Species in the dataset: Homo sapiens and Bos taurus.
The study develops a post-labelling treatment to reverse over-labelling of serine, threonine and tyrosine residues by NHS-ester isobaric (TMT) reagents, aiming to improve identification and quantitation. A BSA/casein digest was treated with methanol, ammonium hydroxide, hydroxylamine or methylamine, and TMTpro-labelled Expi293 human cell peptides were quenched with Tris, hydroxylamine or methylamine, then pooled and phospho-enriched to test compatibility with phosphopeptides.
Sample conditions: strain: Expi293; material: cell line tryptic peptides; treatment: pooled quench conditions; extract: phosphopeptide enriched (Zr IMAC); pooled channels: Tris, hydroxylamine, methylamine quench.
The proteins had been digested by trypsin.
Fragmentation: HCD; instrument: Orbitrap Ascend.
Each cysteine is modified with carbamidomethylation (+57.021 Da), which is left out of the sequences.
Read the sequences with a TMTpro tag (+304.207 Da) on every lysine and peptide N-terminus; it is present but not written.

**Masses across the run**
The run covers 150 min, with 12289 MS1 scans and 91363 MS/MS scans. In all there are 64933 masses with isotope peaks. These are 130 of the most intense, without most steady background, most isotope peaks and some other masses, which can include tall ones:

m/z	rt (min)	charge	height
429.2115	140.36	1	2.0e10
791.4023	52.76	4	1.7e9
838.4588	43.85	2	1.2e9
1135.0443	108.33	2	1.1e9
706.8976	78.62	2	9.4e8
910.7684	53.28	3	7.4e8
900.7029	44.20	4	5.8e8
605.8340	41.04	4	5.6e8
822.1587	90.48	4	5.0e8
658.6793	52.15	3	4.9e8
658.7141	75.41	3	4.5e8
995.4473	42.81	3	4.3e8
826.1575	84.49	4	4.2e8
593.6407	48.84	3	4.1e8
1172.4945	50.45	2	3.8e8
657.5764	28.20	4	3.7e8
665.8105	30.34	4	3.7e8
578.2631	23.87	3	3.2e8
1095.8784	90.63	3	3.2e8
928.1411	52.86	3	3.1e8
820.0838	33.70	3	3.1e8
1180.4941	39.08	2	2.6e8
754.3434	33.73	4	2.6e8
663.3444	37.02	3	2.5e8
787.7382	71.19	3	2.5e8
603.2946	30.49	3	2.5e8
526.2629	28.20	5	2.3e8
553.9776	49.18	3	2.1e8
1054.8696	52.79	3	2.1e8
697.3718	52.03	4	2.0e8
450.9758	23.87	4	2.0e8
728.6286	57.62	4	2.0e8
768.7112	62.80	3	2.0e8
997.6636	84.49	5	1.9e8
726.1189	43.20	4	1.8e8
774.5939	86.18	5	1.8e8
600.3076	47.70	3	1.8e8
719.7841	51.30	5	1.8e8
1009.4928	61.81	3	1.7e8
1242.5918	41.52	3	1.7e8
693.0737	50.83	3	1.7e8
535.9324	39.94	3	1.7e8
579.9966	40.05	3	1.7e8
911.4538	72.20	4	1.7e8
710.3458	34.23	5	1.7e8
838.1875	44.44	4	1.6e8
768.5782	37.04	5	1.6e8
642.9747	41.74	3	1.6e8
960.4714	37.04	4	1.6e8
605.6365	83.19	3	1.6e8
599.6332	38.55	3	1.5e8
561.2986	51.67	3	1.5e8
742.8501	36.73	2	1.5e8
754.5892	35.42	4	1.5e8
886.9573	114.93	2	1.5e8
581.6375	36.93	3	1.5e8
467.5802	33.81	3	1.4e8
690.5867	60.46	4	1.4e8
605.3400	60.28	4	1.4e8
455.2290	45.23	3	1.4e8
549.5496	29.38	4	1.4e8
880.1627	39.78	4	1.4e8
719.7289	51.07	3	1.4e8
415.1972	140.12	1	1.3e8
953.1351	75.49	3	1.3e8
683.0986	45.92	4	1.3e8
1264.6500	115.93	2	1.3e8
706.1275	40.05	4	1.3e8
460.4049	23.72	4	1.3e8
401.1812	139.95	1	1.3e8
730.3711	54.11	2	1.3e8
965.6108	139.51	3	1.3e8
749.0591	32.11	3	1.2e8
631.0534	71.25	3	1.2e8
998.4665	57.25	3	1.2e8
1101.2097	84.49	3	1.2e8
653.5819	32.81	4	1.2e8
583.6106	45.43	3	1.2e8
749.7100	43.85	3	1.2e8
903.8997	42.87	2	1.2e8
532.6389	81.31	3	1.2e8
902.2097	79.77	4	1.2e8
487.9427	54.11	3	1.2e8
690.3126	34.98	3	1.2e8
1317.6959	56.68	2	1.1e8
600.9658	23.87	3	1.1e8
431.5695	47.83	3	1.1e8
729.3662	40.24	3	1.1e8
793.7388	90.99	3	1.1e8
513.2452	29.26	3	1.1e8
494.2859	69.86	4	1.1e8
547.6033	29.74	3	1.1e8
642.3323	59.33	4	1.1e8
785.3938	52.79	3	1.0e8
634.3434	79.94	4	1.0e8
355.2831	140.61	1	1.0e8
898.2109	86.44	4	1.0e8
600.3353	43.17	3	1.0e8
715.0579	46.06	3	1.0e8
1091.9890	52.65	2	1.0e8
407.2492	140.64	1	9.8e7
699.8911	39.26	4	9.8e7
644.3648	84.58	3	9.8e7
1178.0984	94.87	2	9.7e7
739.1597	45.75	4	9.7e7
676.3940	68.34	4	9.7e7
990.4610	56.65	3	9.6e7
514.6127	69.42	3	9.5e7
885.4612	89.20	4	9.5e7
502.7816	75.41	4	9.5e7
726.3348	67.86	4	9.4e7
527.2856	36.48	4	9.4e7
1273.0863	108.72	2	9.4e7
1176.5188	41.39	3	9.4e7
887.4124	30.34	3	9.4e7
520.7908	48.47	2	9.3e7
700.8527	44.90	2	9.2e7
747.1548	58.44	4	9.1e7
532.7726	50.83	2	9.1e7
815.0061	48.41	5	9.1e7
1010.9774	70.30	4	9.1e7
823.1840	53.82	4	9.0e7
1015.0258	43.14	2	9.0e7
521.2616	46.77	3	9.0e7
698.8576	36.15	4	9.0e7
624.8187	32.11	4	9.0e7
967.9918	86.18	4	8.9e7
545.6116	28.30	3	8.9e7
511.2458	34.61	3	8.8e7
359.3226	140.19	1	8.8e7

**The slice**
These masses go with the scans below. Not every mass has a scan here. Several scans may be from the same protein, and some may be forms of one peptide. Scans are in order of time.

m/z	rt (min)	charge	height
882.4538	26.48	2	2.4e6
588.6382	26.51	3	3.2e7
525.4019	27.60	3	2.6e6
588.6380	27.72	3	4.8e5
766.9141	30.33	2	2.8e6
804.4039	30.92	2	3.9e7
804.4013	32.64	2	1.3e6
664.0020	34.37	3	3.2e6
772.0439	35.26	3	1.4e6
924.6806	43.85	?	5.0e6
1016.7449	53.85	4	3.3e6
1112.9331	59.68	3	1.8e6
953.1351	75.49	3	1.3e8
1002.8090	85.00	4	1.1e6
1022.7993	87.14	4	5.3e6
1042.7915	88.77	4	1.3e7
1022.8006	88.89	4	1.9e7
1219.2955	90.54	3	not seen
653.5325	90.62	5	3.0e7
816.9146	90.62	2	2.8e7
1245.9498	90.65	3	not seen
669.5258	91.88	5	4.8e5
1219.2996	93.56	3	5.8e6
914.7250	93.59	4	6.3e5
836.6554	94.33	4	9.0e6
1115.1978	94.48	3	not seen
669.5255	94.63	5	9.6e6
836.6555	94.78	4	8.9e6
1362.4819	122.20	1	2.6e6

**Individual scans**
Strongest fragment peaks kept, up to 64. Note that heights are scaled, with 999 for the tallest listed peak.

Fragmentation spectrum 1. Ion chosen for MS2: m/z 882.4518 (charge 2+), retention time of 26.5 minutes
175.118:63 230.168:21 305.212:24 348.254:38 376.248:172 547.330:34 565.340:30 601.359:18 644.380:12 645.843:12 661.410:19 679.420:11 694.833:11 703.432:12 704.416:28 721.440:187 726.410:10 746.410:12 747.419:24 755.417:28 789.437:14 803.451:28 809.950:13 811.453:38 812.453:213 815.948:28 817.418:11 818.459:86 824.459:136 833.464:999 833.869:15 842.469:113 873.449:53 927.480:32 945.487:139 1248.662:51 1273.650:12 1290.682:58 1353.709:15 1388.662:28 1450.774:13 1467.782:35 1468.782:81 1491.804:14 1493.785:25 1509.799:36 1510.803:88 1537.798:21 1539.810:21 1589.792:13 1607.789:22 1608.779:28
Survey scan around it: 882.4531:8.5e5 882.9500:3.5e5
Proposed peptides:
1. APQTSSS[+79.9663]PPPVRR - fairly high, 85%
2. other - very low, 15%
Matched peaks: y1 at 175.118; y6 at 721.440; y12 at 1388.662; y12++ at 694.833; b1 at 376.248; b3 at 601.359; b5 at 789.437; b12 at 1589.792; y6-NH3 at 704.416; y12-H3PO4 at 1290.682; y12-H3PO4++ at 645.843; b7-H3PO4 at 945.487; b12-H3PO4 at 1491.804; b12-H3PO4++ at 746.410; a1 at 348.254; p-H3PO4++ at 833.464; p-H2O++ at 873.449; PPPVR internal at 547.330; whole tag at 305.212

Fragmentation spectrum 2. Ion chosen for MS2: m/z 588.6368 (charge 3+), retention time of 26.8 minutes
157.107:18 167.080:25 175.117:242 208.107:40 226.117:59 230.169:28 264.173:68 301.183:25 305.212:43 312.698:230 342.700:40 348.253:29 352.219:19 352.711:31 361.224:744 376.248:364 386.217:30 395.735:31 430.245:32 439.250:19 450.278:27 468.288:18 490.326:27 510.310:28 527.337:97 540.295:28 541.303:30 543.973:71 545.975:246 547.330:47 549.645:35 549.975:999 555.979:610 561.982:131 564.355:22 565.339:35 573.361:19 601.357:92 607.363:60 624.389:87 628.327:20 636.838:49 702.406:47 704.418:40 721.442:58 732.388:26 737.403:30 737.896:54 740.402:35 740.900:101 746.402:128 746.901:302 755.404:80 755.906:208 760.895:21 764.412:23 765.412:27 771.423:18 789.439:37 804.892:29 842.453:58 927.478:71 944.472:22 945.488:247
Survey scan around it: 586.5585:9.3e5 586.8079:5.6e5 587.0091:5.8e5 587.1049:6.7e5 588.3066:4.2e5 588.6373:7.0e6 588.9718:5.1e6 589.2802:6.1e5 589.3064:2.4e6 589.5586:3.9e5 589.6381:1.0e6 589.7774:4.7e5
The same neutral mass as scan 1, at another charge and at about the same time. The peaks in common include scan 1's b1, b3, b5, y1 and y6.
Proposed peptides:
1. APQTSSS[+79.9663]PPPVRR - high, 98%
Matched peaks: y1 at 175.117; y4 at 527.337; y4++ at 264.173; y5 at 624.389; y5++ at 312.698; y6 at 721.442; y6++ at 361.224; b1 at 376.248; b3 at 601.357; b4 at 702.406; b5 at 789.439; y1-H2O at 157.107; y4-NH3 at 510.310; y5-NH3 at 607.363; y6-NH3 at 704.418; y6-NH3++ at 352.711; y7-H3PO4++ at 395.735; y8-H3PO4++ at 439.250; b5-H2O at 771.423; b7-H3PO4 at 945.488; a1 at 348.253; a3 at 573.361; p-H3PO4+++ at 555.979; PQ internal at 226.117; PPVR internal at 450.278; PPPVR internal at 547.330; whole tag at 305.212

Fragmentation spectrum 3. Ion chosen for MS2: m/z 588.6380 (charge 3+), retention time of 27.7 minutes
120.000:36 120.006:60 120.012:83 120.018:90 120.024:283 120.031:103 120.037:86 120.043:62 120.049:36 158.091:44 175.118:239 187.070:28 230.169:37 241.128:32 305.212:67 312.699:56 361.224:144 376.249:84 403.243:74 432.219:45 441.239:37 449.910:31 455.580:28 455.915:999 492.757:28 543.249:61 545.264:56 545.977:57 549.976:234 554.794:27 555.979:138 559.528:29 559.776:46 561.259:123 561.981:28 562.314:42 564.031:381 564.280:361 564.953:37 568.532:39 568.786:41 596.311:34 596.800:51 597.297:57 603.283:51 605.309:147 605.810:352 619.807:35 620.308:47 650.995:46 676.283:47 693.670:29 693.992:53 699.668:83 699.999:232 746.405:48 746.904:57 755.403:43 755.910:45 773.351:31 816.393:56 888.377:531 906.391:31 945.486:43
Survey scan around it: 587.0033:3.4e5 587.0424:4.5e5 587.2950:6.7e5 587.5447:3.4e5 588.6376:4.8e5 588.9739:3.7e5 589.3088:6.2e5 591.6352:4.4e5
Proposed peptides:
1. APQTSSS[+79.9663]PPPVRR - low, 45%
2. APQTS[+79.9663]SSPPPVRR - very low, 15%
3. APQTSS[+79.9663]SPPPVRR - very low, 15%
4. APQT[+79.9663]SSSPPPVRR - very low, 15%
The fragments leave the site open.
Matched peaks under the best match: y1 at 175.118; y5++ at 312.699; y6++ at 361.224; b1 at 376.249; y1-NH3 at 158.091; b7-H3PO4 at 945.486; b12-H3PO4++ at 746.405; p-H3PO4+++ at 555.979; whole tag at 305.212; b12-H3PO4++ M+1 at 746.904

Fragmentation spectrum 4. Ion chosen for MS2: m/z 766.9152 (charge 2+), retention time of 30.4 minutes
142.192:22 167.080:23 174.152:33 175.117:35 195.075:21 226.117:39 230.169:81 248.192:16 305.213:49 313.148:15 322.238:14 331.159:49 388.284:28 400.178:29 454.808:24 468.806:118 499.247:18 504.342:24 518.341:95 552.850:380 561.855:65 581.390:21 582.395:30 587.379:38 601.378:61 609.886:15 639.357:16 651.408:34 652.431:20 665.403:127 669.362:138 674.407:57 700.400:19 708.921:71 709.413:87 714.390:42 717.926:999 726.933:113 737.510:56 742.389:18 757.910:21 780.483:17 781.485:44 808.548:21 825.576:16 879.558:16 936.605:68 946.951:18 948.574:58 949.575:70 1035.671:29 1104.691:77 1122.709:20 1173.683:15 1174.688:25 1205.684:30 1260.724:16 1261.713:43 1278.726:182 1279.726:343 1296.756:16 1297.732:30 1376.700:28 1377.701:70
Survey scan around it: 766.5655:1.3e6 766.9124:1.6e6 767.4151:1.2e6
Proposed peptides:
1. KAQVS[+79.9663]PQS - high, 98%
Matched peaks: y3 at 331.159; b1 at 737.510; b2 at 808.548; b3 at 936.605; b4 at 1035.671; b4++ at 518.341; b7++ at 714.390; y3-H2O at 313.148; y4-H3PO4 at 400.178; y5-H3PO4 at 499.247; b5-H3PO4 at 1104.691; b5-H3PO4++ at 552.850; b6-H3PO4++ at 601.378; b7-H3PO4++ at 665.403; p-H3PO4++ at 717.926; p-H2O++ at 757.910; PQ internal at 226.117; whole tag at 305.213

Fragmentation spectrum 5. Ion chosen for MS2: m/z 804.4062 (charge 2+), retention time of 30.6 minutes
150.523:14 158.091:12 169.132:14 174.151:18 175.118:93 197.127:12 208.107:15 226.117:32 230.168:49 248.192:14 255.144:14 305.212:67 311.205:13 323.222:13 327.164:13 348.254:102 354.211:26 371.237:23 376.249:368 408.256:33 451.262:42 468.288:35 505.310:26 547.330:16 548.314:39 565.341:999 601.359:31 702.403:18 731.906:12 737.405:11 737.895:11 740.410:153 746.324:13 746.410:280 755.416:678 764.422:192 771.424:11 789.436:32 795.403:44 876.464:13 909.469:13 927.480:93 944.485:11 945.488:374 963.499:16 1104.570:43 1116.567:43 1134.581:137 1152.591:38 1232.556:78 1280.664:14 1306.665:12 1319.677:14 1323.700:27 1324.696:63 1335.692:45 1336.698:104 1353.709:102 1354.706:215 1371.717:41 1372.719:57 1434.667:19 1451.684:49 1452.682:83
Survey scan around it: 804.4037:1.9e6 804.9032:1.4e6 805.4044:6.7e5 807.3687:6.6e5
Compared with scan 2, the neutral mass is about 156.09 Da lighter. Shared peaks include scan 2's b1, b3, b4, b5 and y1. Moved by the same mass: that scan's y4 to 371.237 (y3 here), y5 to 468.288 (y4 here), y6 to 565.341 (y5 here).
Proposed peptides:
1. APQTSSS[+79.9663]PPPVR - high, 98%
Matched peaks: y1 at 175.118; y3 at 371.237; y4 at 468.288; y5 at 565.341; y11 at 1232.556; b1 at 376.249; b3 at 601.359; b4 at 702.403; b5 at 789.436; b6 at 876.464; y1-NH3 at 158.091; y3-NH3 at 354.211; y4-NH3 at 451.262; y5-NH3 at 548.314; y9-H3PO4 at 909.469; y11-H3PO4 at 1134.581; b5-H2O at 771.424; b7-H3PO4 at 945.488; a1 at 348.254; p-H3PO4++ at 755.416; p-H2O++ at 795.403; PV-CO internal at 169.132; PV internal at 197.127; PQ internal at 226.117; PQT internal at 327.164; whole tag at 305.212

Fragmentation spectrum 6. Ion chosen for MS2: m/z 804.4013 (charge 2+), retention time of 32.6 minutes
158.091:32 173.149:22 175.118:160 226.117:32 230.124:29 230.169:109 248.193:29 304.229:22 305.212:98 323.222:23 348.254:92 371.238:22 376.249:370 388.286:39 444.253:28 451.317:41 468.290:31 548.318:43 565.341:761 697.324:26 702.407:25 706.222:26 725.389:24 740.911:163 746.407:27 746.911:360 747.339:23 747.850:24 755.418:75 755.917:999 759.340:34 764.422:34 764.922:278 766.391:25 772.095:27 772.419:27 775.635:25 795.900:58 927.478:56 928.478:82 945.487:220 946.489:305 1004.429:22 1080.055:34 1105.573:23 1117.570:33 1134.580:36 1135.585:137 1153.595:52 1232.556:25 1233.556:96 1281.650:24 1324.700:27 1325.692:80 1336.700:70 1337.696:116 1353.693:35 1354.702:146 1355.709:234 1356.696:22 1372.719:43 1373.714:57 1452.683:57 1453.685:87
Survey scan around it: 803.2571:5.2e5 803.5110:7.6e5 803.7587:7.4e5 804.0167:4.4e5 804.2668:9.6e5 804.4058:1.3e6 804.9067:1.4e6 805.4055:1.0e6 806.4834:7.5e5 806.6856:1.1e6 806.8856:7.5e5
The same precursor as scan 5, but 2 min later. Shared peaks include that scan's b1, b4, y1, y3, y4, y5 and y11.
Proposed peptides:
1. APQTSSS[+79.9663]PPPVR - medium, 65%
2. APQTS[+79.9663]SSPPPVR - very low, 20%
3. APQTSS[+79.9663]SPPPVR - very low, 15%
The fragments leave the site open.
Matched peaks under the best match: y1 at 175.118; y3 at 371.238; y4 at 468.290; y5 at 565.341; y11 at 1232.556; b1 at 376.249; b4 at 702.407; y1-NH3 at 158.091; y5-NH3 at 548.318; y11-H3PO4 at 1134.580; b7-H3PO4 at 945.487; a1 at 348.254; p-H3PO4++ at 755.418; whole tag at 305.212

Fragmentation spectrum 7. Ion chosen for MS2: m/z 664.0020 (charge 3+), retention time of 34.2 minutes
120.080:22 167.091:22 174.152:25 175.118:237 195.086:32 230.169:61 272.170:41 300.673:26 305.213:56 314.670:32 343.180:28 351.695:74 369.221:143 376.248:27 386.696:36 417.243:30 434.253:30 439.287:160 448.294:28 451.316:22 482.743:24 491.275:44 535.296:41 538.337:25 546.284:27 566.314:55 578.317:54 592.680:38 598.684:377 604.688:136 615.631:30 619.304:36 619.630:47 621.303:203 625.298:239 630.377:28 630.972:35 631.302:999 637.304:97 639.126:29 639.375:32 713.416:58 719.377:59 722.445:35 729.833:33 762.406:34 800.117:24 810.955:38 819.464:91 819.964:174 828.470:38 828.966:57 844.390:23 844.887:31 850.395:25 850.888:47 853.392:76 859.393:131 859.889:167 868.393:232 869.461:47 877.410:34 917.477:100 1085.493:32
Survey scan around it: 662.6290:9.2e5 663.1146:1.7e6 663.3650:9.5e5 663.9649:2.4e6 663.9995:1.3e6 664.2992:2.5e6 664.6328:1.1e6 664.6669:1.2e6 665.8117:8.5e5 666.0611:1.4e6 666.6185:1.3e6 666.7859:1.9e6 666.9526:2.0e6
Proposed peptides:
1. AKS[+79.9663]PTPSPS[+79.9663]PPR - fairly high, 90%
2. AKS[+79.9663]PTPS[+79.9663]PSPPR - very low, 5%
The fragments leave the site open.
Matched peaks under the best match: y1 at 175.118; y2 at 272.170; y3 at 369.221; b1 at 376.248; y5-H3PO4 at 535.296; y7-H3PO4 at 719.377; y9-H3PO4 at 917.477; b3-H3PO4++ at 439.287; b5-H3PO4++ at 538.337; b5-H2O++ at 578.317; b7-H3PO4++ at 630.377; b9-H3PO4++ at 762.406; whole tag at 305.213

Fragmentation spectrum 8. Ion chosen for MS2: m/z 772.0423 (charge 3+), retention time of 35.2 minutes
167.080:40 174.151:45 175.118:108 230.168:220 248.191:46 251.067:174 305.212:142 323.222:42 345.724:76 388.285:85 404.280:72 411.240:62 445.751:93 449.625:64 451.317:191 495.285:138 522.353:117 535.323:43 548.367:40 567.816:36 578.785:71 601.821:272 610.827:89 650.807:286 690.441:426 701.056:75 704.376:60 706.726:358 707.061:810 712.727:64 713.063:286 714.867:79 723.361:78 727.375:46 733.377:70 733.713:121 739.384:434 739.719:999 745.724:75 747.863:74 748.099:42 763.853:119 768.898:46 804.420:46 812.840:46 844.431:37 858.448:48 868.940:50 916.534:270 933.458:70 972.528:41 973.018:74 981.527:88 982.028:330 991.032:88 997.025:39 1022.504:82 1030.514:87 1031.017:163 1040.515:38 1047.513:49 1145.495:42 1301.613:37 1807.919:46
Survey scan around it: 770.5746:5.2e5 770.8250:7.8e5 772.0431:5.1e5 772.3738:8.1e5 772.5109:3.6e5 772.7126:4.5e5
Proposed peptides:
1. VSSSRS[+79.9663]VS[+79.9663]GSPEPAAK - low, 55%
2. VSSSRS[+79.9663]VSGS[+79.9663]PEPAAK - very low, 30%
3. other - very low, 15%
The fragments leave the site open.
Matched peaks under the best match: y1 at 451.317; y2 at 522.353; y4 at 690.441; y4++ at 345.724; y6 at 916.534; b1 at 404.280; b5++ at 411.240; b12++ at 812.840; b6-H3PO4++ at 445.751; b7-H3PO4++ at 495.285; b8-H3PO4++ at 578.785; b10-H3PO4++ at 650.807; b12-H3PO4++ at 763.853; p-H3PO4+++ at 739.384; whole tag at 305.212; p-H3PO4+++ M+1 at 739.719

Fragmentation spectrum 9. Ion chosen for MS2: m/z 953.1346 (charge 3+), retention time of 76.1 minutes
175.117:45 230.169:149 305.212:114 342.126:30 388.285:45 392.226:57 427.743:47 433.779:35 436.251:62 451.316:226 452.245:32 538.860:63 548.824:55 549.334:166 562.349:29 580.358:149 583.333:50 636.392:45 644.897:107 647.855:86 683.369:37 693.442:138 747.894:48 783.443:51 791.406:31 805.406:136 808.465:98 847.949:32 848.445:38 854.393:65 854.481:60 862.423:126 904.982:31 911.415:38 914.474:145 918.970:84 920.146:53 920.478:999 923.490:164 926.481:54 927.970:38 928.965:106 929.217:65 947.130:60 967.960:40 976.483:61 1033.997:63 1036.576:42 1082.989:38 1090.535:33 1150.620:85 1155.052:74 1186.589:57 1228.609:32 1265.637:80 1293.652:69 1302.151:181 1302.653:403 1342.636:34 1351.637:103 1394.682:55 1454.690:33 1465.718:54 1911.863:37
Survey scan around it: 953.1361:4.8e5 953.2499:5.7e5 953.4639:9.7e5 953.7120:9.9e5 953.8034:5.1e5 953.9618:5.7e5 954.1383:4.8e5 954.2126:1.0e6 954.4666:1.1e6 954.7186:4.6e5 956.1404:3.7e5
Proposed peptides:
1. KETES[+79.9663]EAEDNLDDLEK - high, 98%
Matched peaks: y1 at 451.316; y2 at 580.358; y3 at 693.442; y4 at 808.465; y5 at 923.490; y6 at 1036.576; y7 at 1150.620; y8 at 1265.637; y9 at 1394.682; y10 at 1465.718; b2++ at 433.779; b4++ at 548.824; b9++ at 854.393; b10++ at 911.415; b11++ at 967.960; b13++ at 1082.989; y2-H2O at 562.349; b5-H3PO4++ at 583.333; b6-H3PO4++ at 647.855; b7-H3PO4++ at 683.369; b8-H3PO4++ at 747.894; b9-H3PO4++ at 805.406; b10-H3PO4++ at 862.423; b11-H3PO4++ at 918.970; b12-H3PO4++ at 976.483; b13-H3PO4++ at 1033.997; b14-H3PO4++ at 1090.535; b15-H3PO4++ at 1155.052; p-H3PO4+++ at 920.478; p-H2O+++ at 947.130; whole tag at 305.212

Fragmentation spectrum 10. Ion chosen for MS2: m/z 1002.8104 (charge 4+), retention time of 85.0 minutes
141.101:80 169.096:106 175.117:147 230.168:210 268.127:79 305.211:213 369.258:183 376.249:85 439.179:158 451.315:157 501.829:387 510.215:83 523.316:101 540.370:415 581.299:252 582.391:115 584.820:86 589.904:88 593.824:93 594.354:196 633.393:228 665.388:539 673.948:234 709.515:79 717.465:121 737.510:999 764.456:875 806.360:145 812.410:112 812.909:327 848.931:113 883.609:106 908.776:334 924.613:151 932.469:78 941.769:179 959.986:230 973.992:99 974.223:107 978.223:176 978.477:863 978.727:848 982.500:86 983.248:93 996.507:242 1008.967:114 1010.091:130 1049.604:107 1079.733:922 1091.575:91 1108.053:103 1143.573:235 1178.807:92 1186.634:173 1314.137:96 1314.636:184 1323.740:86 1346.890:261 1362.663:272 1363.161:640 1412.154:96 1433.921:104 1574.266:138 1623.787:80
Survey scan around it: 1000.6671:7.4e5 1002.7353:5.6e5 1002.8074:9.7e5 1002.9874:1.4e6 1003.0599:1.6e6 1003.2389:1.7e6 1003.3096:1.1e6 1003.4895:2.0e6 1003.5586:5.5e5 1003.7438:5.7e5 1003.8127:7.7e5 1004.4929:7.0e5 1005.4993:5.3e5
Proposed peptides:
1. KPPAPPS[+79.9663]PVQSQSPSTNWSPAVPVKK - fairly high, 85%
2. other - very low, 15%
Matched peaks: y1 at 451.315; y2 at 883.609; y4 at 1079.733; y4++ at 540.370; y5 at 1178.807; y5++ at 589.904; y7 at 1346.890; y7++ at 673.948; y8 at 1433.921; y8++ at 717.465; y13++ at 1010.091; b1 at 737.510; b1++ at 369.258; b4++ at 501.829; b25+++ at 1186.634; b7-H3PO4++ at 633.393; a1 at 709.515; whole tag at 305.211

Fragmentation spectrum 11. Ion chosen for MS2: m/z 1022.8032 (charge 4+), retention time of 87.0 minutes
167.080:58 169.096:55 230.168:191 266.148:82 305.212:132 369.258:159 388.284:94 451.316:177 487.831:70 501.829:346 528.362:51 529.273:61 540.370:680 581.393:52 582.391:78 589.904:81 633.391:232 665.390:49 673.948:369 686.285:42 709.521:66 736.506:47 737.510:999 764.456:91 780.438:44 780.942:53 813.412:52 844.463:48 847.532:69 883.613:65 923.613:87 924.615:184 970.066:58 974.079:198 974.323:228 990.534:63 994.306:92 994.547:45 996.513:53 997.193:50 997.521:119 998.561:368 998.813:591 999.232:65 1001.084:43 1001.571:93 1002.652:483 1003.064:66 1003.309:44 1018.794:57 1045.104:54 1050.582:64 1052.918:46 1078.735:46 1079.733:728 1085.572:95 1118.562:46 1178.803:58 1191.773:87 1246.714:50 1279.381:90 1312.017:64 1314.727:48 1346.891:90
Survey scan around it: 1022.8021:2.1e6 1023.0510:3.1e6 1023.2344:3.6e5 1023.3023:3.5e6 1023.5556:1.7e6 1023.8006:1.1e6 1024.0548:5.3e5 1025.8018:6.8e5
Against scan 10, this peptide measures about 79.97 Da heavier. The peaks in common include that scan's y1, y2, y4, y4++, y5, y5++, y7 and y7++.
Proposed peptides:
1. KPPAPPS[+79.9663]PVQSQSPSTNWS[+79.9663]PAVPVKK - low, 50%
2. KPPAPPS[+79.9663]PVQSQSPS[+79.9663]TNWSPAVPVKK - very low, 25%
3. KPPAPPS[+79.9663]PVQSQS[+79.9663]PSTNWSPAVPVKK - very low, 10%
4. KPPAPPS[+79.9663]PVQSQSPST[+79.9663]NWSPAVPVKK - very low, 10%
The fragments leave the site open.
Matched peaks under the best match: y1 at 451.316; y2 at 883.613; y4 at 1079.733; y4++ at 540.370; y5 at 1178.803; y5++ at 589.904; y7 at 1346.891; y7++ at 673.948; b1 at 737.510; b1++ at 369.258; b4 at 1002.652; b4++ at 501.829; b9++ at 780.438; b10++ at 844.463; y5-NH3++ at 581.393; y13-H3PO4++ at 1001.084; b7-H3PO4++ at 633.391; a1 at 709.521; PA internal at 169.096; PPA internal at 266.148; PPS[+79.9663]PVQ internal at 686.285; whole tag at 305.212; b9++ M+1 at 780.942

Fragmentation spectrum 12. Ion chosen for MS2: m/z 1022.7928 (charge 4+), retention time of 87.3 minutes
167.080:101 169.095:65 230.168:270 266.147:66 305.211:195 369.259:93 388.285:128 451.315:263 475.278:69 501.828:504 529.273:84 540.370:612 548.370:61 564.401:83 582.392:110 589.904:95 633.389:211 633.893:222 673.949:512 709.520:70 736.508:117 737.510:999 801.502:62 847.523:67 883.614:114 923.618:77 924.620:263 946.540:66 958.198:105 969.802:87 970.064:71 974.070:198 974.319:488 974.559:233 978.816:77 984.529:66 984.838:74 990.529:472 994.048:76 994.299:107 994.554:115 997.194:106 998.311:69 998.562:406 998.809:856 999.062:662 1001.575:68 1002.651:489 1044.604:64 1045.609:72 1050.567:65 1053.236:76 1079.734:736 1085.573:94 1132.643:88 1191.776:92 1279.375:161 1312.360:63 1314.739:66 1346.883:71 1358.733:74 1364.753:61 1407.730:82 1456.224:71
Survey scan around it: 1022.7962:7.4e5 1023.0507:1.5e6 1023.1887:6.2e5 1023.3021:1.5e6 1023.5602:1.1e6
Compared with scan 10, this peptide measures about 79.93 Da heavier. Recurring here: that scan's b4++, y1, y2, y4, y4++, y5++, y7 and y7++.
Proposed peptides:
1. KPPAPPS[+79.9663]PVQSQSPSTNWS[+79.9663]PAVPVKK - medium, 75%
2. KPPAPPS[+79.9663]PVQSQSPS[+79.9663]TNWSPAVPVKK - very low, 10%
3. KPPAPPS[+79.9663]PVQSQS[+79.9663]PSTNWSPAVPVKK - very low, 10%
The fragments leave the site open.
Matched peaks under the best match: y1 at 451.315; y2 at 883.614; y4 at 1079.734; y4++ at 540.370; y5++ at 589.904; y7 at 1346.883; y7++ at 673.949; b1 at 737.510; b1++ at 369.259; b4 at 1002.651; b4++ at 501.828; y9-H3PO4++ at 801.502; y14-H3PO4++ at 1044.604; b7-H3PO4++ at 633.389; b13-H3PO4++ at 946.540; a1 at 709.520; p-H3PO4++++ at 998.311; PA internal at 169.095; PPA internal at 266.147; whole tag at 305.211; b7-H3PO4++ M+1 at 633.893

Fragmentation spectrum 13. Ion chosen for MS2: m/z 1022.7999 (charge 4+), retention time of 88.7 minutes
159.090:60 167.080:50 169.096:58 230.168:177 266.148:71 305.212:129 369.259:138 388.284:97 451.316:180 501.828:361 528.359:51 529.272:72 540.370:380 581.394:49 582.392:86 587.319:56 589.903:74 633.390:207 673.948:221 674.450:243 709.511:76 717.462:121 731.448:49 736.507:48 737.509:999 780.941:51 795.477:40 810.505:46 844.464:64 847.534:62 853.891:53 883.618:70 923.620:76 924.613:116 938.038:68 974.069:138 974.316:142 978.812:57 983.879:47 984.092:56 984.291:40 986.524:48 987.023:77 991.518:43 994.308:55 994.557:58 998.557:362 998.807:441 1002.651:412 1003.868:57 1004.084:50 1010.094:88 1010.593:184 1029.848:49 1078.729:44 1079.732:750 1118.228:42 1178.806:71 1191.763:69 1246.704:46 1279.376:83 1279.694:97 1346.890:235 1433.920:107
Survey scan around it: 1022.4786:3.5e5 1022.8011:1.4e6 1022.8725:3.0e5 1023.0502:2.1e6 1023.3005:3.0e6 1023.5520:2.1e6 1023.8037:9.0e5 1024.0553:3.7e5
Against scan 10, the neutral mass is about 79.96 Da heavier. The peaks in common include that scan's y4++, y5, y5++, y7, y7++, y8, y8++ and y13++.
Proposed peptides:
1. KPPAPPS[+79.9663]PVQSQS[+79.9663]PSTNWSPAVPVKK - fairly high, 85%
2. KPPAPPS[+79.9663]PVQS[+79.9663]QSPSTNWSPAVPVKK - very low, 10%
The fragments leave the site open.
Matched peaks under the best match: y1 at 451.316; y2 at 883.618; y4 at 1079.732; y4++ at 540.370; y5 at 1178.806; y5++ at 589.903; y7 at 1346.890; y7++ at 673.948; y8 at 1433.920; y8++ at 717.462; y9++ at 810.505; y13++ at 1010.094; b1 at 737.509; b1++ at 369.259; b4 at 1002.651; b4++ at 501.828; b10++ at 844.464; y5-NH3++ at 581.394; b7-H3PO4++ at 633.390; b9-H3PO4++ at 731.448; b10-H3PO4++ at 795.477; b13-H3PO4++ at 986.524; a1 at 709.511; PA internal at 169.096; PPA internal at 266.148; immonium W at 159.090; whole tag at 305.212; y7++ M+1 at 674.450; b13-H3PO4++ M+1 at 987.023; y13++ M+1 at 1010.593

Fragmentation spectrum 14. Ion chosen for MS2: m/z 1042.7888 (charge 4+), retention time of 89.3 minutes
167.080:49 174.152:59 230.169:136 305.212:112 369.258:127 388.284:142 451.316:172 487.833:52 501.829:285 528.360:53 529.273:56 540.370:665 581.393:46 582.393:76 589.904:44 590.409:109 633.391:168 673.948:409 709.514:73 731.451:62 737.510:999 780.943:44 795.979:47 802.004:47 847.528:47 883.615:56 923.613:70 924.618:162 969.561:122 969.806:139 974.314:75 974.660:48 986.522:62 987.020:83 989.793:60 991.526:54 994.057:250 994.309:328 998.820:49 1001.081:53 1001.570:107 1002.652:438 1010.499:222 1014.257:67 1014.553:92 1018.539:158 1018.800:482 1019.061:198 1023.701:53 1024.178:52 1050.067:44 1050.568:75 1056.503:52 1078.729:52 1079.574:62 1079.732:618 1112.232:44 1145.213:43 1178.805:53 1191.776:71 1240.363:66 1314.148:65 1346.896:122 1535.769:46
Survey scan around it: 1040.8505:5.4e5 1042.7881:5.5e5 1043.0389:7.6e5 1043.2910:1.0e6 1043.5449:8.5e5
Against scan 13, the neutral mass is about 79.96 Da heavier. The peaks in common include that scan's y1, y2, y4, y4++, y5, y5++, y7 and y7++. Shifted by that mass, divided by the ion's charge: scan 13's y13++ to 1050.067.
Proposed peptides:
1. KPPAPPS[+79.9663]PVQSQS[+79.9663]PSTNWS[+79.9663]PAVPVKK - low, 55%
2. KPPAPPS[+79.9663]PVQSQS[+79.9663]PS[+79.9663]TNWSPAVPVKK - very low, 10%
3. KPPAPPS[+79.9663]PVQS[+79.9663]QSPSTNWS[+79.9663]PAVPVKK - very low, 10%
4. KPPAPPS[+79.9663]PVQSQS[+79.9663]PST[+79.9663]NWSPAVPVKK - very low, 5%
5. other - very low, 20%
The fragments leave the site open.
Matched peaks under the best match: y1 at 451.316; y2 at 883.615; y4 at 1079.732; y4++ at 540.370; y5 at 1178.805; y5++ at 589.904; y7 at 1346.896; y7++ at 673.948; y13++ at 1050.067; b1 at 737.510; b1++ at 369.258; b4 at 1002.652; b4++ at 501.829; y5-NH3++ at 581.393; y13-H3PO4++ at 1001.081; b7-H3PO4++ at 633.391; b9-H3PO4++ at 731.451; b13-H3PO4++ at 986.522; a1 at 709.514; a4 at 974.660; whole tag at 305.212; b13-H3PO4++ M+1 at 987.020; y13++ M+1 at 1050.568

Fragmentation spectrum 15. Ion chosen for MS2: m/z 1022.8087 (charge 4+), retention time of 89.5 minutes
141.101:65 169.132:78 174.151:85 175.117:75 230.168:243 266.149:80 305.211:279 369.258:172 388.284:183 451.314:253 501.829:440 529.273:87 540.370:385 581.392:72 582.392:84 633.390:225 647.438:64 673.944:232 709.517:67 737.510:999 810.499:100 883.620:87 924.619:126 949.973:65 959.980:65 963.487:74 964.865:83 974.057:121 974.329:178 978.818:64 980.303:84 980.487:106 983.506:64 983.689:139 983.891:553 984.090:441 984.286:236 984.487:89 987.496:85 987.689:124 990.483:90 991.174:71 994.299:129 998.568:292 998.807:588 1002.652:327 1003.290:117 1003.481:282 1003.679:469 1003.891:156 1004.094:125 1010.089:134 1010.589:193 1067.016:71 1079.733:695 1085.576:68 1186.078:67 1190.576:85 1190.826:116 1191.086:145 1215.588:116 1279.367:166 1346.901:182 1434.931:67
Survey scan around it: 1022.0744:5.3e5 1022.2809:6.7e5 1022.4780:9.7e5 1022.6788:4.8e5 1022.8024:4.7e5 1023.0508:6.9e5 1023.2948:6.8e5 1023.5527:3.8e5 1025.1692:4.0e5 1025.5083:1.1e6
Same precursor as scan 13. The peaks in common include that scan's y1, y2, y4, y4++, y7, y7++, y9++ and y13++.
Proposed peptides:
1. KPPAPPS[+79.9663]PVQSQS[+79.9663]PSTNWSPAVPVKK - medium, 65%
2. KPPAPPS[+79.9663]PVQS[+79.9663]QSPSTNWSPAVPVKK - very low, 20%
3. other - very low, 15%
The fragments leave the site open.
Matched peaks under the best match: y1 at 451.314; y2 at 883.620; y4 at 1079.733; y4++ at 540.370; y7 at 1346.901; y7++ at 673.944; y9++ at 810.499; y13++ at 1010.089; b1 at 737.510; b1++ at 369.258; b4 at 1002.652; b4++ at 501.829; y5-NH3++ at 581.392; b7-H3PO4++ at 633.390; a1 at 709.517; PPA internal at 266.149; whole tag at 305.211; y13++ M+1 at 1010.589

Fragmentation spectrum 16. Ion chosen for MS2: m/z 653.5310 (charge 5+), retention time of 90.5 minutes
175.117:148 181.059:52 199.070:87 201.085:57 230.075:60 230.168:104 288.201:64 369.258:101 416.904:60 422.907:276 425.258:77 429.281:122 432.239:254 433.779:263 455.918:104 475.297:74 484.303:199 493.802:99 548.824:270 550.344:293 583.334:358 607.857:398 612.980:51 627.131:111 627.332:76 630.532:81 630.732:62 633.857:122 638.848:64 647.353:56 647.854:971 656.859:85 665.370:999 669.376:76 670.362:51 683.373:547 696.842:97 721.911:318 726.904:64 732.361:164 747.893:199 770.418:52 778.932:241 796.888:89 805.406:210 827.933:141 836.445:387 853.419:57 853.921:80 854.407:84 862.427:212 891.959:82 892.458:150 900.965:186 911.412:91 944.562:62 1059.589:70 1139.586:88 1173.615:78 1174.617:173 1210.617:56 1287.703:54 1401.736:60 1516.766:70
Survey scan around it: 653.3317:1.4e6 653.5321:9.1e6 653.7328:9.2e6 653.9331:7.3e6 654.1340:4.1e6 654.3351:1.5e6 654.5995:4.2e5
Compared with scan 9, the neutral mass is about 406.24 Da heavier. Recurring here: scan 9's b2++, b4++ and b10++.
Proposed peptides:
1. KETES[+79.9663]EAEDNLDDLEKHLR - high, 98%
Matched peaks: y1 at 175.117; y2 at 288.201; y3 at 425.258; y4++ at 429.281; y5++ at 493.802; y6++ at 550.344; y7++ at 607.857; y8++ at 665.370; y9++ at 721.911; y10++ at 778.932; y11++ at 836.445; y12++ at 900.965; b1++ at 369.258; b2++ at 433.779; b3++ at 484.303; b4++ at 548.824; b6++ at 696.842; b7++ at 732.361; b8++ at 796.888; b10++ at 911.412; y8-NH3++ at 656.859; y10-NH3++ at 770.418; y11-NH3++ at 827.933; y12-H2O++ at 891.959; y12-NH3++ at 892.458; b3-H2O++ at 475.297; b5-H3PO4++ at 583.334; b6-H3PO4++ at 647.854; b7-H3PO4++ at 683.373; b8-H3PO4++ at 747.893; b9-H3PO4++ at 805.406; b10-H3PO4++ at 862.427; EA internal at 201.085; DN internal at 230.075

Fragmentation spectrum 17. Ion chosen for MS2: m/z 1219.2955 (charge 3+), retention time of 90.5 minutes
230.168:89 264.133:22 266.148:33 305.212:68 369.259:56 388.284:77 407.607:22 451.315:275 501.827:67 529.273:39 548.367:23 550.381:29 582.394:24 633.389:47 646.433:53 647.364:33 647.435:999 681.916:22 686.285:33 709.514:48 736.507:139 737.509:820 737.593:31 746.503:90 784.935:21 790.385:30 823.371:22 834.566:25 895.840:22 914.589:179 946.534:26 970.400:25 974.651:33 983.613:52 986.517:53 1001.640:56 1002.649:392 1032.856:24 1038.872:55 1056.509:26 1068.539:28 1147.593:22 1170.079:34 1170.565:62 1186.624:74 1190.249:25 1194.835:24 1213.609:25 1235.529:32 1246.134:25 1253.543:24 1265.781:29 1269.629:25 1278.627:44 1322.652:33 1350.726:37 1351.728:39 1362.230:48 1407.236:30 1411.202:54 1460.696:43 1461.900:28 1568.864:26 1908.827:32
Compared with scan 10, this peptide measures about 352.35 Da lighter. Recurring here: scan 10's b1, b1++, b4++ and y1.
Proposed peptides:
1. KPPAPPS[+79.9663]PVQSQSPSTNWS[+79.9663]PAVPVK - fairly high, 95%
Matched peaks: y1 at 451.315; y2 at 550.381; y3 at 647.435; y4 at 746.503; y6 at 914.589; b1 at 737.509; b1++ at 369.259; b2 at 834.566; b4 at 1002.649; b4++ at 501.827; y7-H3PO4 at 983.613; y12-H3PO4 at 1568.864; y12-H3PO4++ at 784.935; y21-H3PO4++ at 1278.627; y24-H3PO4++ at 1411.202; b7-H3PO4 at 1265.781; b7-H3PO4++ at 633.389; b8-H3PO4++ at 681.916; b9-H3PO4 at 1461.900; b13-H3PO4++ at 946.534; b13-H2O++ at 986.517; b19-H3PO4++ at 1322.652; a1 at 709.514; a4 at 974.651; PPA internal at 266.148; PPS[+79.9663]PVQ internal at 686.285; whole tag at 305.212

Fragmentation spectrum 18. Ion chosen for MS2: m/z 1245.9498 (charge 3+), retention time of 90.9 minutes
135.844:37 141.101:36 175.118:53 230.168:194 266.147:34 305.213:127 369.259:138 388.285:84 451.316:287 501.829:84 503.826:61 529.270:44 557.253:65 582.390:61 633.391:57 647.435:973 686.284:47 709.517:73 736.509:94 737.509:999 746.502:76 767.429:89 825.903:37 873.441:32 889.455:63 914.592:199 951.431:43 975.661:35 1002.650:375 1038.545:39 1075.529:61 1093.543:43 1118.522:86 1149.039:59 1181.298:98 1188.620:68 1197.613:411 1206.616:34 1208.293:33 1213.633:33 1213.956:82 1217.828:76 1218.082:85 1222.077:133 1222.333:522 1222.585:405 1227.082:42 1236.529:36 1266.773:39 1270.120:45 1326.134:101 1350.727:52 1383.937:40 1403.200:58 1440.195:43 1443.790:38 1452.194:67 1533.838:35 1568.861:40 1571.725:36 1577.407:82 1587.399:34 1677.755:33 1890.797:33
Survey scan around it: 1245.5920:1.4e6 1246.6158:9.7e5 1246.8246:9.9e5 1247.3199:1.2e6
Against scan 17, this peptide measures about 79.96 Da heavier. Recurring here: that scan's b1, b1++, b4, b4++, y1, y3, y4 and y6.
Proposed peptides:
1. KPPAPPS[+79.9663]PVQSQS[+79.9663]PSTNWS[+79.9663]PAVPVK - medium, 65%
2. KPPAPPS[+79.9663]PVQS[+79.9663]QSPSTNWS[+79.9663]PAVPVK - very low, 15%
3. other - very low, 20%
The fragments leave the site open.
Matched peaks under the best match: y1 at 451.316; y3 at 647.435; y4 at 746.502; y6 at 914.592; b1 at 737.509; b1++ at 369.259; b4 at 1002.650; b4++ at 501.829; y12-H3PO4 at 1568.861; b7-H3PO4++ at 633.391; b14-NH3++ at 1075.529; a1 at 709.517; PPA internal at 266.147; PPS[+79.9663]PVQ internal at 686.284; whole tag at 305.213

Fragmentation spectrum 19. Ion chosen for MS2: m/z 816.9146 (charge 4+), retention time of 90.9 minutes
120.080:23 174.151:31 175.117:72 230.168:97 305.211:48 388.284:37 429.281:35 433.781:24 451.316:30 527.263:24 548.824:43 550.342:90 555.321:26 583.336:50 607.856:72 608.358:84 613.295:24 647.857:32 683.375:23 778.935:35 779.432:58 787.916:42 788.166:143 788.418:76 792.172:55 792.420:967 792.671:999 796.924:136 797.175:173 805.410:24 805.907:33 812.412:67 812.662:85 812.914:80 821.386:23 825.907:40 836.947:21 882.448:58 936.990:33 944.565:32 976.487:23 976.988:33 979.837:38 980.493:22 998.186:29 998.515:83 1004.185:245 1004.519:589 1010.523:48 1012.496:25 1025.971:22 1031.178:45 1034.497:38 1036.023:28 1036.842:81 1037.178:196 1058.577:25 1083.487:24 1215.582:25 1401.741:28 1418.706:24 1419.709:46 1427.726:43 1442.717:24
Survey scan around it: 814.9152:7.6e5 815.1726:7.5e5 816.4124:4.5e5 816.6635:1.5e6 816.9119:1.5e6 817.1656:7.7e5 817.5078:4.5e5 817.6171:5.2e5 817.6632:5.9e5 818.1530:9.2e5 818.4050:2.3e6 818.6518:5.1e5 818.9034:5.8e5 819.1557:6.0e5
Proposed peptides:
1. KETES[+79.9663]EAEDNLDDLEKHLR with an M+1 precursor - low, 55%
2. KETES[+79.9663]EAEDN[+0.9840]LDDLEKHLR - very low, 30%
3. other - very low, 15%
Deamidation and a 13C precursor both add about 1 Da.
Matched peaks under the best match: y1 at 175.117; y4++ at 429.281; y6++ at 550.342; y7++ at 607.856; y10++ at 778.935; b2++ at 433.781; b4++ at 548.824; b5-H3PO4++ at 583.336; b6-H3PO4++ at 647.857; b7-H3PO4++ at 683.375; b9-H3PO4++ at 805.410; b12-H3PO4++ at 976.487; p-H3PO4++++ at 792.172; p-NH3++++ at 812.412; whole tag at 305.211; y7++ M+1 at 608.358; y10++ M+1 at 779.432; p-H3PO4++++ M+1 at 792.420; p-H3PO4++++ M+2 at 792.671; b9-H3PO4++ M+1 at 805.907; p-NH3++++ M+1 at 812.662; p-NH3++++ M+2 at 812.914; b12-H3PO4++ M+1 at 976.988

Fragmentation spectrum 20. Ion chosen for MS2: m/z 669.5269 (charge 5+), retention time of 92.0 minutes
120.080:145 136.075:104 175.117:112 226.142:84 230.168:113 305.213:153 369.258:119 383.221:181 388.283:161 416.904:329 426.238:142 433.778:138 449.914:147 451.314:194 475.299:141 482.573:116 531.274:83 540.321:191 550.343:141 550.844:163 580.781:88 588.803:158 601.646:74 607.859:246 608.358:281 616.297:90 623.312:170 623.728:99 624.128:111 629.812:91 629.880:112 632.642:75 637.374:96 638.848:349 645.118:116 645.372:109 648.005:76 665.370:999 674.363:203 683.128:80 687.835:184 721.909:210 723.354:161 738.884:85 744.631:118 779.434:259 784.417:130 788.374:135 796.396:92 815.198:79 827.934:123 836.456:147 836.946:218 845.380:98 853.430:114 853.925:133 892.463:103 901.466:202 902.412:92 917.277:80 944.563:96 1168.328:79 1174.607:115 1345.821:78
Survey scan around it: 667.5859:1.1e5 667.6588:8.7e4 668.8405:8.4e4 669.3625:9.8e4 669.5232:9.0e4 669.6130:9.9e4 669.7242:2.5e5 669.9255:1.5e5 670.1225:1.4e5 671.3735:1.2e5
Compared with scan 16, the neutral mass is about 79.98 Da heavier. The peaks in common include that scan's b1++, b2++, y1, y6++, y7++, y8++, y9++ and y11++. Shifted by that mass, divided by the ion's charge: that scan's b4++ to 588.803.
Proposed peptides:
1. KET[+79.9663]ES[+79.9663]EAEDNLDDLEKHLR - high, 99%
Matched peaks: y1 at 175.117; y6++ at 550.343; y7++ at 607.859; y8++ at 665.370; y9++ at 721.909; y11++ at 836.456; b1++ at 369.258; b2++ at 433.778; b4++ at 588.803; y11-NH3++ at 827.934; y12-NH3++ at 892.463; b3-H3PO4++ at 475.299; b5-H3PO4++ at 623.312; b6-H3PO4++ at 687.835; b7-H3PO4++ at 723.354; b9-H3PO4++ at 845.380; b10-H3PO4++ at 902.412; whole tag at 305.213; y6++ M+1 at 550.844; y7++ M+1 at 608.358

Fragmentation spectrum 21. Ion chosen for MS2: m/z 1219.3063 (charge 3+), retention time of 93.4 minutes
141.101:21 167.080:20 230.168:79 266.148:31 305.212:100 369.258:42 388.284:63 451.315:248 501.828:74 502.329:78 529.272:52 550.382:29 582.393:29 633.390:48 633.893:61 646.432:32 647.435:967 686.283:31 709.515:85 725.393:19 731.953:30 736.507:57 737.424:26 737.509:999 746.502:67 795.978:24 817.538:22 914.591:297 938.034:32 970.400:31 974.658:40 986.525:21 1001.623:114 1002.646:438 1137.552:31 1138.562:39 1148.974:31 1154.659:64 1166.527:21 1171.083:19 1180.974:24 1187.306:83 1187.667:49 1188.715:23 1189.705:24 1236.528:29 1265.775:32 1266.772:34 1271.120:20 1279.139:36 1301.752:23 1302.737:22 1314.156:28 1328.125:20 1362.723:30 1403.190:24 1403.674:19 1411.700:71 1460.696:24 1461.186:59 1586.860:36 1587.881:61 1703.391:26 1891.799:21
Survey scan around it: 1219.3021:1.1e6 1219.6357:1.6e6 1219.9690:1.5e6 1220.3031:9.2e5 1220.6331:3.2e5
The same precursor as scan 17, but 3 min later. A modification may sit on another residue here, which would move the fragments between the two sites. The peaks in common include that scan's b1++, b4, b4++, y1, y2, y3, y4 and y6.
Proposed peptides:
1. KPPAPPS[+79.9663]PVQSQS[+79.9663]PSTNWSPAVPVK - medium, 75%
2. KPPAPPS[+79.9663]PVQS[+79.9663]QSPSTNWSPAVPVK - very low, 20%
The fragments leave the site open.
Matched peaks under the best match: y1 at 451.315; y2 at 550.382; y3 at 647.435; y4 at 746.502; y5 at 817.538; y6 at 914.591; y7 at 1001.623; y9 at 1301.752; y12 at 1586.860; b1 at 737.509; b1++ at 369.258; b4 at 1002.646; b4++ at 501.828; b18++ at 1328.125; y18-NH3++ at 1138.562; y22-H3PO4++ at 1314.156; b7-H3PO4 at 1265.775; b7-H3PO4++ at 633.390; b13-H3PO4++ at 986.525; b18-H3PO4++ at 1279.139; a1 at 709.515; a4 at 974.658; PPA internal at 266.148; PPS[+79.9663]PVQ internal at 686.283; whole tag at 305.212; b4++ M+1 at 502.329; b7-H3PO4++ M+1 at 633.893; b7-H3PO4 M+1 at 1266.772

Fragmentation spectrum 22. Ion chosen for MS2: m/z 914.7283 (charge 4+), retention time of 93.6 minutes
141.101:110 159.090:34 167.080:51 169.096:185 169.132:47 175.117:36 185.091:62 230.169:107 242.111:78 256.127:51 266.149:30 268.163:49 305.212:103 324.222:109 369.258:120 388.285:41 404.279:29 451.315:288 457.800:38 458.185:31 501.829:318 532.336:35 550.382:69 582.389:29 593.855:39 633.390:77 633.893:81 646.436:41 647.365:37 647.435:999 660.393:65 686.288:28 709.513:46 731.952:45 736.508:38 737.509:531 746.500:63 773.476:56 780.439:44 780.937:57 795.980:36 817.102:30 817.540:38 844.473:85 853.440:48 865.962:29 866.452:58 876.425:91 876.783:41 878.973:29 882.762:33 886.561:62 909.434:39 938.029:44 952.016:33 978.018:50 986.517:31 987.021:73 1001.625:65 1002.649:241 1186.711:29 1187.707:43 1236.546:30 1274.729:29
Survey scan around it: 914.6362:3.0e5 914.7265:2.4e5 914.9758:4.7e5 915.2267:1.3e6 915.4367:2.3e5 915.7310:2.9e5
Same neutral mass as scan 17, at another charge, but 3 min later. A modification may sit on another residue here, which would move the fragments between the two sites. The peaks in common include scan 17's b1, b1++, b4, b4++, y1, y2, y3 and y4.
Proposed peptides:
1. KPPAPPS[+79.9663]PVQSQS[+79.9663]PSTNWSPAVPVK - medium, 65%
2. KPPAPPS[+79.9663]PVQS[+79.9663]QSPSTNWSPAVPVK - very low, 25%
3. KPPAPPS[+79.9663]PVQSQSPS[+79.9663]TNWSPAVPVK - very low, 5%
The fragments leave the site open.
Matched peaks under the best match: y1 at 451.315; y2 at 550.382; y3 at 647.435; y3++ at 324.222; y4 at 746.500; y5 at 817.540; y6++ at 457.800; y7 at 1001.625; y8 at 1187.707; b1 at 737.509; b1++ at 369.258; b4 at 1002.649; b4++ at 501.829; b9++ at 780.439; b10++ at 844.473; b12++ at 952.016; b7-H3PO4++ at 633.390; b11-H2O++ at 878.973; b13-H3PO4++ at 986.517; a1 at 709.513; PA-CO internal at 141.101; PS-H2O internal at 167.080; PA internal at 169.096; PS internal at 185.091; SPA internal at 256.127; PPA internal at 266.149; PAV internal at 268.163; PPS[+79.9663]PVQ internal at 686.288; immonium W at 159.090; whole tag at 305.212; b7-H3PO4++ M+1 at 633.893; b9++ M+1 at 780.937; b13-H3PO4++ M+1 at 987.021

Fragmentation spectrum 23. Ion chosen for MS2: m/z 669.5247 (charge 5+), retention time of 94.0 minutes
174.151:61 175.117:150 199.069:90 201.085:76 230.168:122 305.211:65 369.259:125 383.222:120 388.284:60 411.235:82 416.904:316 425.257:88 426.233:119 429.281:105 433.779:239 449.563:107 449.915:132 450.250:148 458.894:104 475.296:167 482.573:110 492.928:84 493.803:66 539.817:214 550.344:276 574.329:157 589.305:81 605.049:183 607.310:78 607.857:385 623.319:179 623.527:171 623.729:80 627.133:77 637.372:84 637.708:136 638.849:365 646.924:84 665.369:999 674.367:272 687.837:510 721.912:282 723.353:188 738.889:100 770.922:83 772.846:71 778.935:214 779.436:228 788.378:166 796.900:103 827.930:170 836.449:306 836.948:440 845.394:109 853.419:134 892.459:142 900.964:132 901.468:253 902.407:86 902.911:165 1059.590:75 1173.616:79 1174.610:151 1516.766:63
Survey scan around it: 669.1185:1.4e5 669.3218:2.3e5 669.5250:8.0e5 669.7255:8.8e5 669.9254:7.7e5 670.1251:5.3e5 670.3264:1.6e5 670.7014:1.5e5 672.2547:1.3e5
The same precursor as scan 20, but 2 min later. Shared peaks include that scan's b1++, b2++, y1, y6++, y7++, y8++, y9++ and y11++.
Proposed peptides:
1. KET[+79.9663]ES[+79.9663]EAEDNLDDLEKHLR - high, 99%
Matched peaks: y1 at 175.117; y3 at 425.257; y4++ at 429.281; y5++ at 493.803; y6++ at 550.344; y7++ at 607.857; y8++ at 665.369; y9++ at 721.912; y10++ at 778.935; y11++ at 836.449; y12++ at 900.964; b1++ at 369.259; b2++ at 433.779; y11-NH3++ at 827.930; y12-NH3++ at 892.459; b3-H3PO4++ at 475.296; b4-H3PO4++ at 539.817; b5-H3PO4++ at 623.319; b6-H3PO4++ at 687.837; b7-H3PO4++ at 723.353; b9-H3PO4++ at 845.394; b10-H3PO4++ at 902.407; EA internal at 201.085; whole tag at 305.211; y10++ M+1 at 779.436; y11++ M+1 at 836.948; y12++ M+1 at 901.468; b10-H3PO4++ M+1 at 902.911

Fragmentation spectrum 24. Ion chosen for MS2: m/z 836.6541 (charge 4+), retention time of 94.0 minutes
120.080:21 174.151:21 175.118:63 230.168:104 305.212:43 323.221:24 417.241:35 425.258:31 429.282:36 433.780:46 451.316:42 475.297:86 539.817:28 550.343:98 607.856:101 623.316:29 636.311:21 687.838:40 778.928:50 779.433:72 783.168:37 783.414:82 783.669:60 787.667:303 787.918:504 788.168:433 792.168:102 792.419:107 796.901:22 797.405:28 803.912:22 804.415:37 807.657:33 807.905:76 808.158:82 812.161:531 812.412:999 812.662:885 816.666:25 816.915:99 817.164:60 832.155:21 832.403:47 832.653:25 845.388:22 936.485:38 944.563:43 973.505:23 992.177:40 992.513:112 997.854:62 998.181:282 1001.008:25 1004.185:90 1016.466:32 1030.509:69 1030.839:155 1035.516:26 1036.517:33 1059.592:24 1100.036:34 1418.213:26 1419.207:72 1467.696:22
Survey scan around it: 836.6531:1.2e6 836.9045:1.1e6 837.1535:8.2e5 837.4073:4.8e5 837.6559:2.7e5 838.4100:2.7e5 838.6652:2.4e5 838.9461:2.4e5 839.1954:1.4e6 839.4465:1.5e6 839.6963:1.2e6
The same neutral mass as scan 23, at another charge and at about the same time. Shared peaks include that scan's b2++, y1, y3, y4++, y6++, y7++ and y10++.
Proposed peptides:
1. KET[+79.9663]ES[+79.9663]EAEDNLDDLEKHLR - high, 99%
Matched peaks: y1 at 175.118; y3 at 425.258; y4++ at 429.282; y6++ at 550.343; y7++ at 607.856; y10++ at 778.928; y13++ at 936.485; y14++ at 1001.008; b2++ at 433.780; y15-H3PO4++ at 1035.516; y16-H3PO4++ at 1100.036; b3-H3PO4++ at 475.297; b4-H3PO4++ at 539.817; b5-H3PO4++ at 623.316; b6-H3PO4++ at 687.838; b9-H3PO4++ at 845.388; b12-H3PO4++ at 1016.466; p-H3PO4++++ at 812.161; p-H2O++++ at 832.155; p-NH3++++ at 832.403; whole tag at 305.212; y10++ M+1 at 779.433; p-H3PO4++++ M+1 at 812.412; p-H3PO4++++ M+2 at 812.662; p-NH3++++ M+1 at 832.653

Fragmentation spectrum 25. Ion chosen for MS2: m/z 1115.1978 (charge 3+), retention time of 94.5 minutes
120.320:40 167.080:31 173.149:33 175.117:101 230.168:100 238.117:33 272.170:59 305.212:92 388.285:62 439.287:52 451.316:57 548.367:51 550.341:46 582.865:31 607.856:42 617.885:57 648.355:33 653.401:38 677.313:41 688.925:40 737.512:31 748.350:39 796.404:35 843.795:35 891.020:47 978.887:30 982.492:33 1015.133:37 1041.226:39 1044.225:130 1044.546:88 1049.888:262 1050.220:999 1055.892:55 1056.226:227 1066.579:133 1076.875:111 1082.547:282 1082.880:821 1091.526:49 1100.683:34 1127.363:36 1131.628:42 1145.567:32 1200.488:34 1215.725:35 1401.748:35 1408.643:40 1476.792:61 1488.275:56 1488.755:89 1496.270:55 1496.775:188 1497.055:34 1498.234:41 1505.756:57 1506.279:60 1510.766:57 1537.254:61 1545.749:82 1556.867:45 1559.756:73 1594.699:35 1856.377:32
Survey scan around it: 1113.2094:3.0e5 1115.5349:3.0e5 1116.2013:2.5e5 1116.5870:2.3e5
The same neutral mass as scan 23, at another charge and at about the same time. Shared peaks include that scan's y1, y6++ and y7++.
Proposed peptides:
1. KET[+79.9663]ES[+79.9663]EAEDNLDDLEKHLR - fairly high, 90%
Matched peaks: y1 at 175.117; y6++ at 550.341; y7++ at 607.856; y10 at 1556.867; b1 at 737.512; p-H3PO4+++ at 1082.547; whole tag at 305.212; p-H3PO4+++ M+1 at 1082.880

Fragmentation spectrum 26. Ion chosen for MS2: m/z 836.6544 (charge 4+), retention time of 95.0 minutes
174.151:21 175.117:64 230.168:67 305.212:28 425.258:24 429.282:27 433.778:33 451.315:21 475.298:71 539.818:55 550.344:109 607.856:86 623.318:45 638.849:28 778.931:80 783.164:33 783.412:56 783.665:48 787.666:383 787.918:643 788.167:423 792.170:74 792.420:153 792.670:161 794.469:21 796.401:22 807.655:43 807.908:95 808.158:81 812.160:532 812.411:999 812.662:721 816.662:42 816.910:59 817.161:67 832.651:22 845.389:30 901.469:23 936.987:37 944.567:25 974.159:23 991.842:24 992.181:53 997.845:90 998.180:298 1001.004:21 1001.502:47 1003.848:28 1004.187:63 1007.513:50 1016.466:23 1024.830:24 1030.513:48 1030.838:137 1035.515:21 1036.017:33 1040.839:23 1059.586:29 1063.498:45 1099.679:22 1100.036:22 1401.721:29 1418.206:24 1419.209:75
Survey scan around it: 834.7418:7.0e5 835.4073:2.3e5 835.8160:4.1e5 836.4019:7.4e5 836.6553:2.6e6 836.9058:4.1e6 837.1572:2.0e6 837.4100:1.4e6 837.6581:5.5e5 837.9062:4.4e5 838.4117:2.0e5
The same precursor as scan 24. Recurring here: scan 24's b2++, y1, y3, y4++, y6++, y7++, y10++ and y14++.
Proposed peptides:
1. KET[+79.9663]ES[+79.9663]EAEDNLDDLEKHLR - high, 99%
Matched peaks: y1 at 175.117; y3 at 425.258; y4++ at 429.282; y6 at 1099.679; y6++ at 550.344; y7++ at 607.856; y10++ at 778.931; y14++ at 1001.004; b2++ at 433.778; y15-H3PO4++ at 1035.515; y16-H3PO4++ at 1100.036; b3-H3PO4++ at 475.298; b4-H3PO4++ at 539.818; b5-H3PO4++ at 623.318; b9-H3PO4++ at 845.389; b12-H3PO4++ at 1016.466; p-H3PO4++++ at 812.160; whole tag at 305.212; p-H3PO4++++ M+1 at 812.411; p-H3PO4++++ M+2 at 812.662; y14++ M+1 at 1001.502; y15-H3PO4++ M+1 at 1036.017

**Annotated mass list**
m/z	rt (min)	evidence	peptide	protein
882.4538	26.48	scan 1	APQTSSS[+79.9663]PPPVRR	SRRM1
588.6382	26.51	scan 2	APQTSSS[+79.9663]PPPVRR	SRRM1
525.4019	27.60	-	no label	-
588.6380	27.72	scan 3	APQTSSS[+79.9663]PPPVRR (site uncertain)	SRRM1
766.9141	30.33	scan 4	KAQVS[+79.9663]PQS	SRRM1
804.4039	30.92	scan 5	APQTSSS[+79.9663]PPPVR	SRRM1
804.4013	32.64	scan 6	APQTSSS[+79.9663]PPPVR (site uncertain)	SRRM1
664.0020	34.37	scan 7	AKS[+79.9663]PTPSPS[+79.9663]PPR (site uncertain)	SRRM1
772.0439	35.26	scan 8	VSSSRS[+79.9663]VS[+79.9663]GSPEPAAK (site uncertain)	SRRM1
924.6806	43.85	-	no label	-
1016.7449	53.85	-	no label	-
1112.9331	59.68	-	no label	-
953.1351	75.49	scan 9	KETES[+79.9663]EAEDNLDDLEK	SRRM1
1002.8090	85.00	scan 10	KPPAPPS[+79.9663]PVQSQSPSTNWSPAVPVKK	SRRM1
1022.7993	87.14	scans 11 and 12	KPPAPPS[+79.9663]PVQSQSPSTNWS[+79.9663]PAVPVKK (site uncertain)	SRRM1
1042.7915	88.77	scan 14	KPPAPPS[+79.9663]PVQSQS[+79.9663]PSTNWS[+79.9663]PAVPVKK (site uncertain)	SRRM1
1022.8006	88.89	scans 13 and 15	KPPAPPS[+79.9663]PVQSQS[+79.9663]PSTNWSPAVPVKK (site uncertain)	SRRM1
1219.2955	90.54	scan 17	KPPAPPS[+79.9663]PVQSQSPSTNWS[+79.9663]PAVPVK	SRRM1
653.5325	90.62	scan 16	KETES[+79.9663]EAEDNLDDLEKHLR	SRRM1
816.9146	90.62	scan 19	KETES[+79.9663]EAEDNLDDLEKHLR with an M+1 precursor (uncertain)	SRRM1
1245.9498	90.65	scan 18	KPPAPPS[+79.9663]PVQSQS[+79.9663]PSTNWS[+79.9663]PAVPVK (uncertain)	SRRM1, if the peptide is right
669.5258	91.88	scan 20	KET[+79.9663]ES[+79.9663]EAEDNLDDLEKHLR	SRRM1
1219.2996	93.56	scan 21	KPPAPPS[+79.9663]PVQSQS[+79.9663]PSTNWSPAVPVK (site uncertain)	SRRM1
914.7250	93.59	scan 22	KPPAPPS[+79.9663]PVQSQS[+79.9663]PSTNWSPAVPVK (site uncertain)	SRRM1
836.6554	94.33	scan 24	KET[+79.9663]ES[+79.9663]EAEDNLDDLEKHLR	SRRM1
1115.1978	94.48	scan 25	KET[+79.9663]ES[+79.9663]EAEDNLDDLEKHLR	SRRM1
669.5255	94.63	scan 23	KET[+79.9663]ES[+79.9663]EAEDNLDDLEKHLR	SRRM1
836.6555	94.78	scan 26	KET[+79.9663]ES[+79.9663]EAEDNLDDLEKHLR	SRRM1
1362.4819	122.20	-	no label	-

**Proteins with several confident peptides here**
- Scans 1, 2, 3, 4, 5, 6, 7, 8, 9, 10, 11, 12, 13, 14, 15, 16, 17, 19, 20, 21, 22, 23, 24, 25 and 26: 9 peptides of Serine/arginine repetitive matrix protein 1 (SRRM1, Q8IYB3). These scans cover residues 690-702, 747-800, 870-888 and 897-904 of its 904 residues. Scan 18 may belong here too.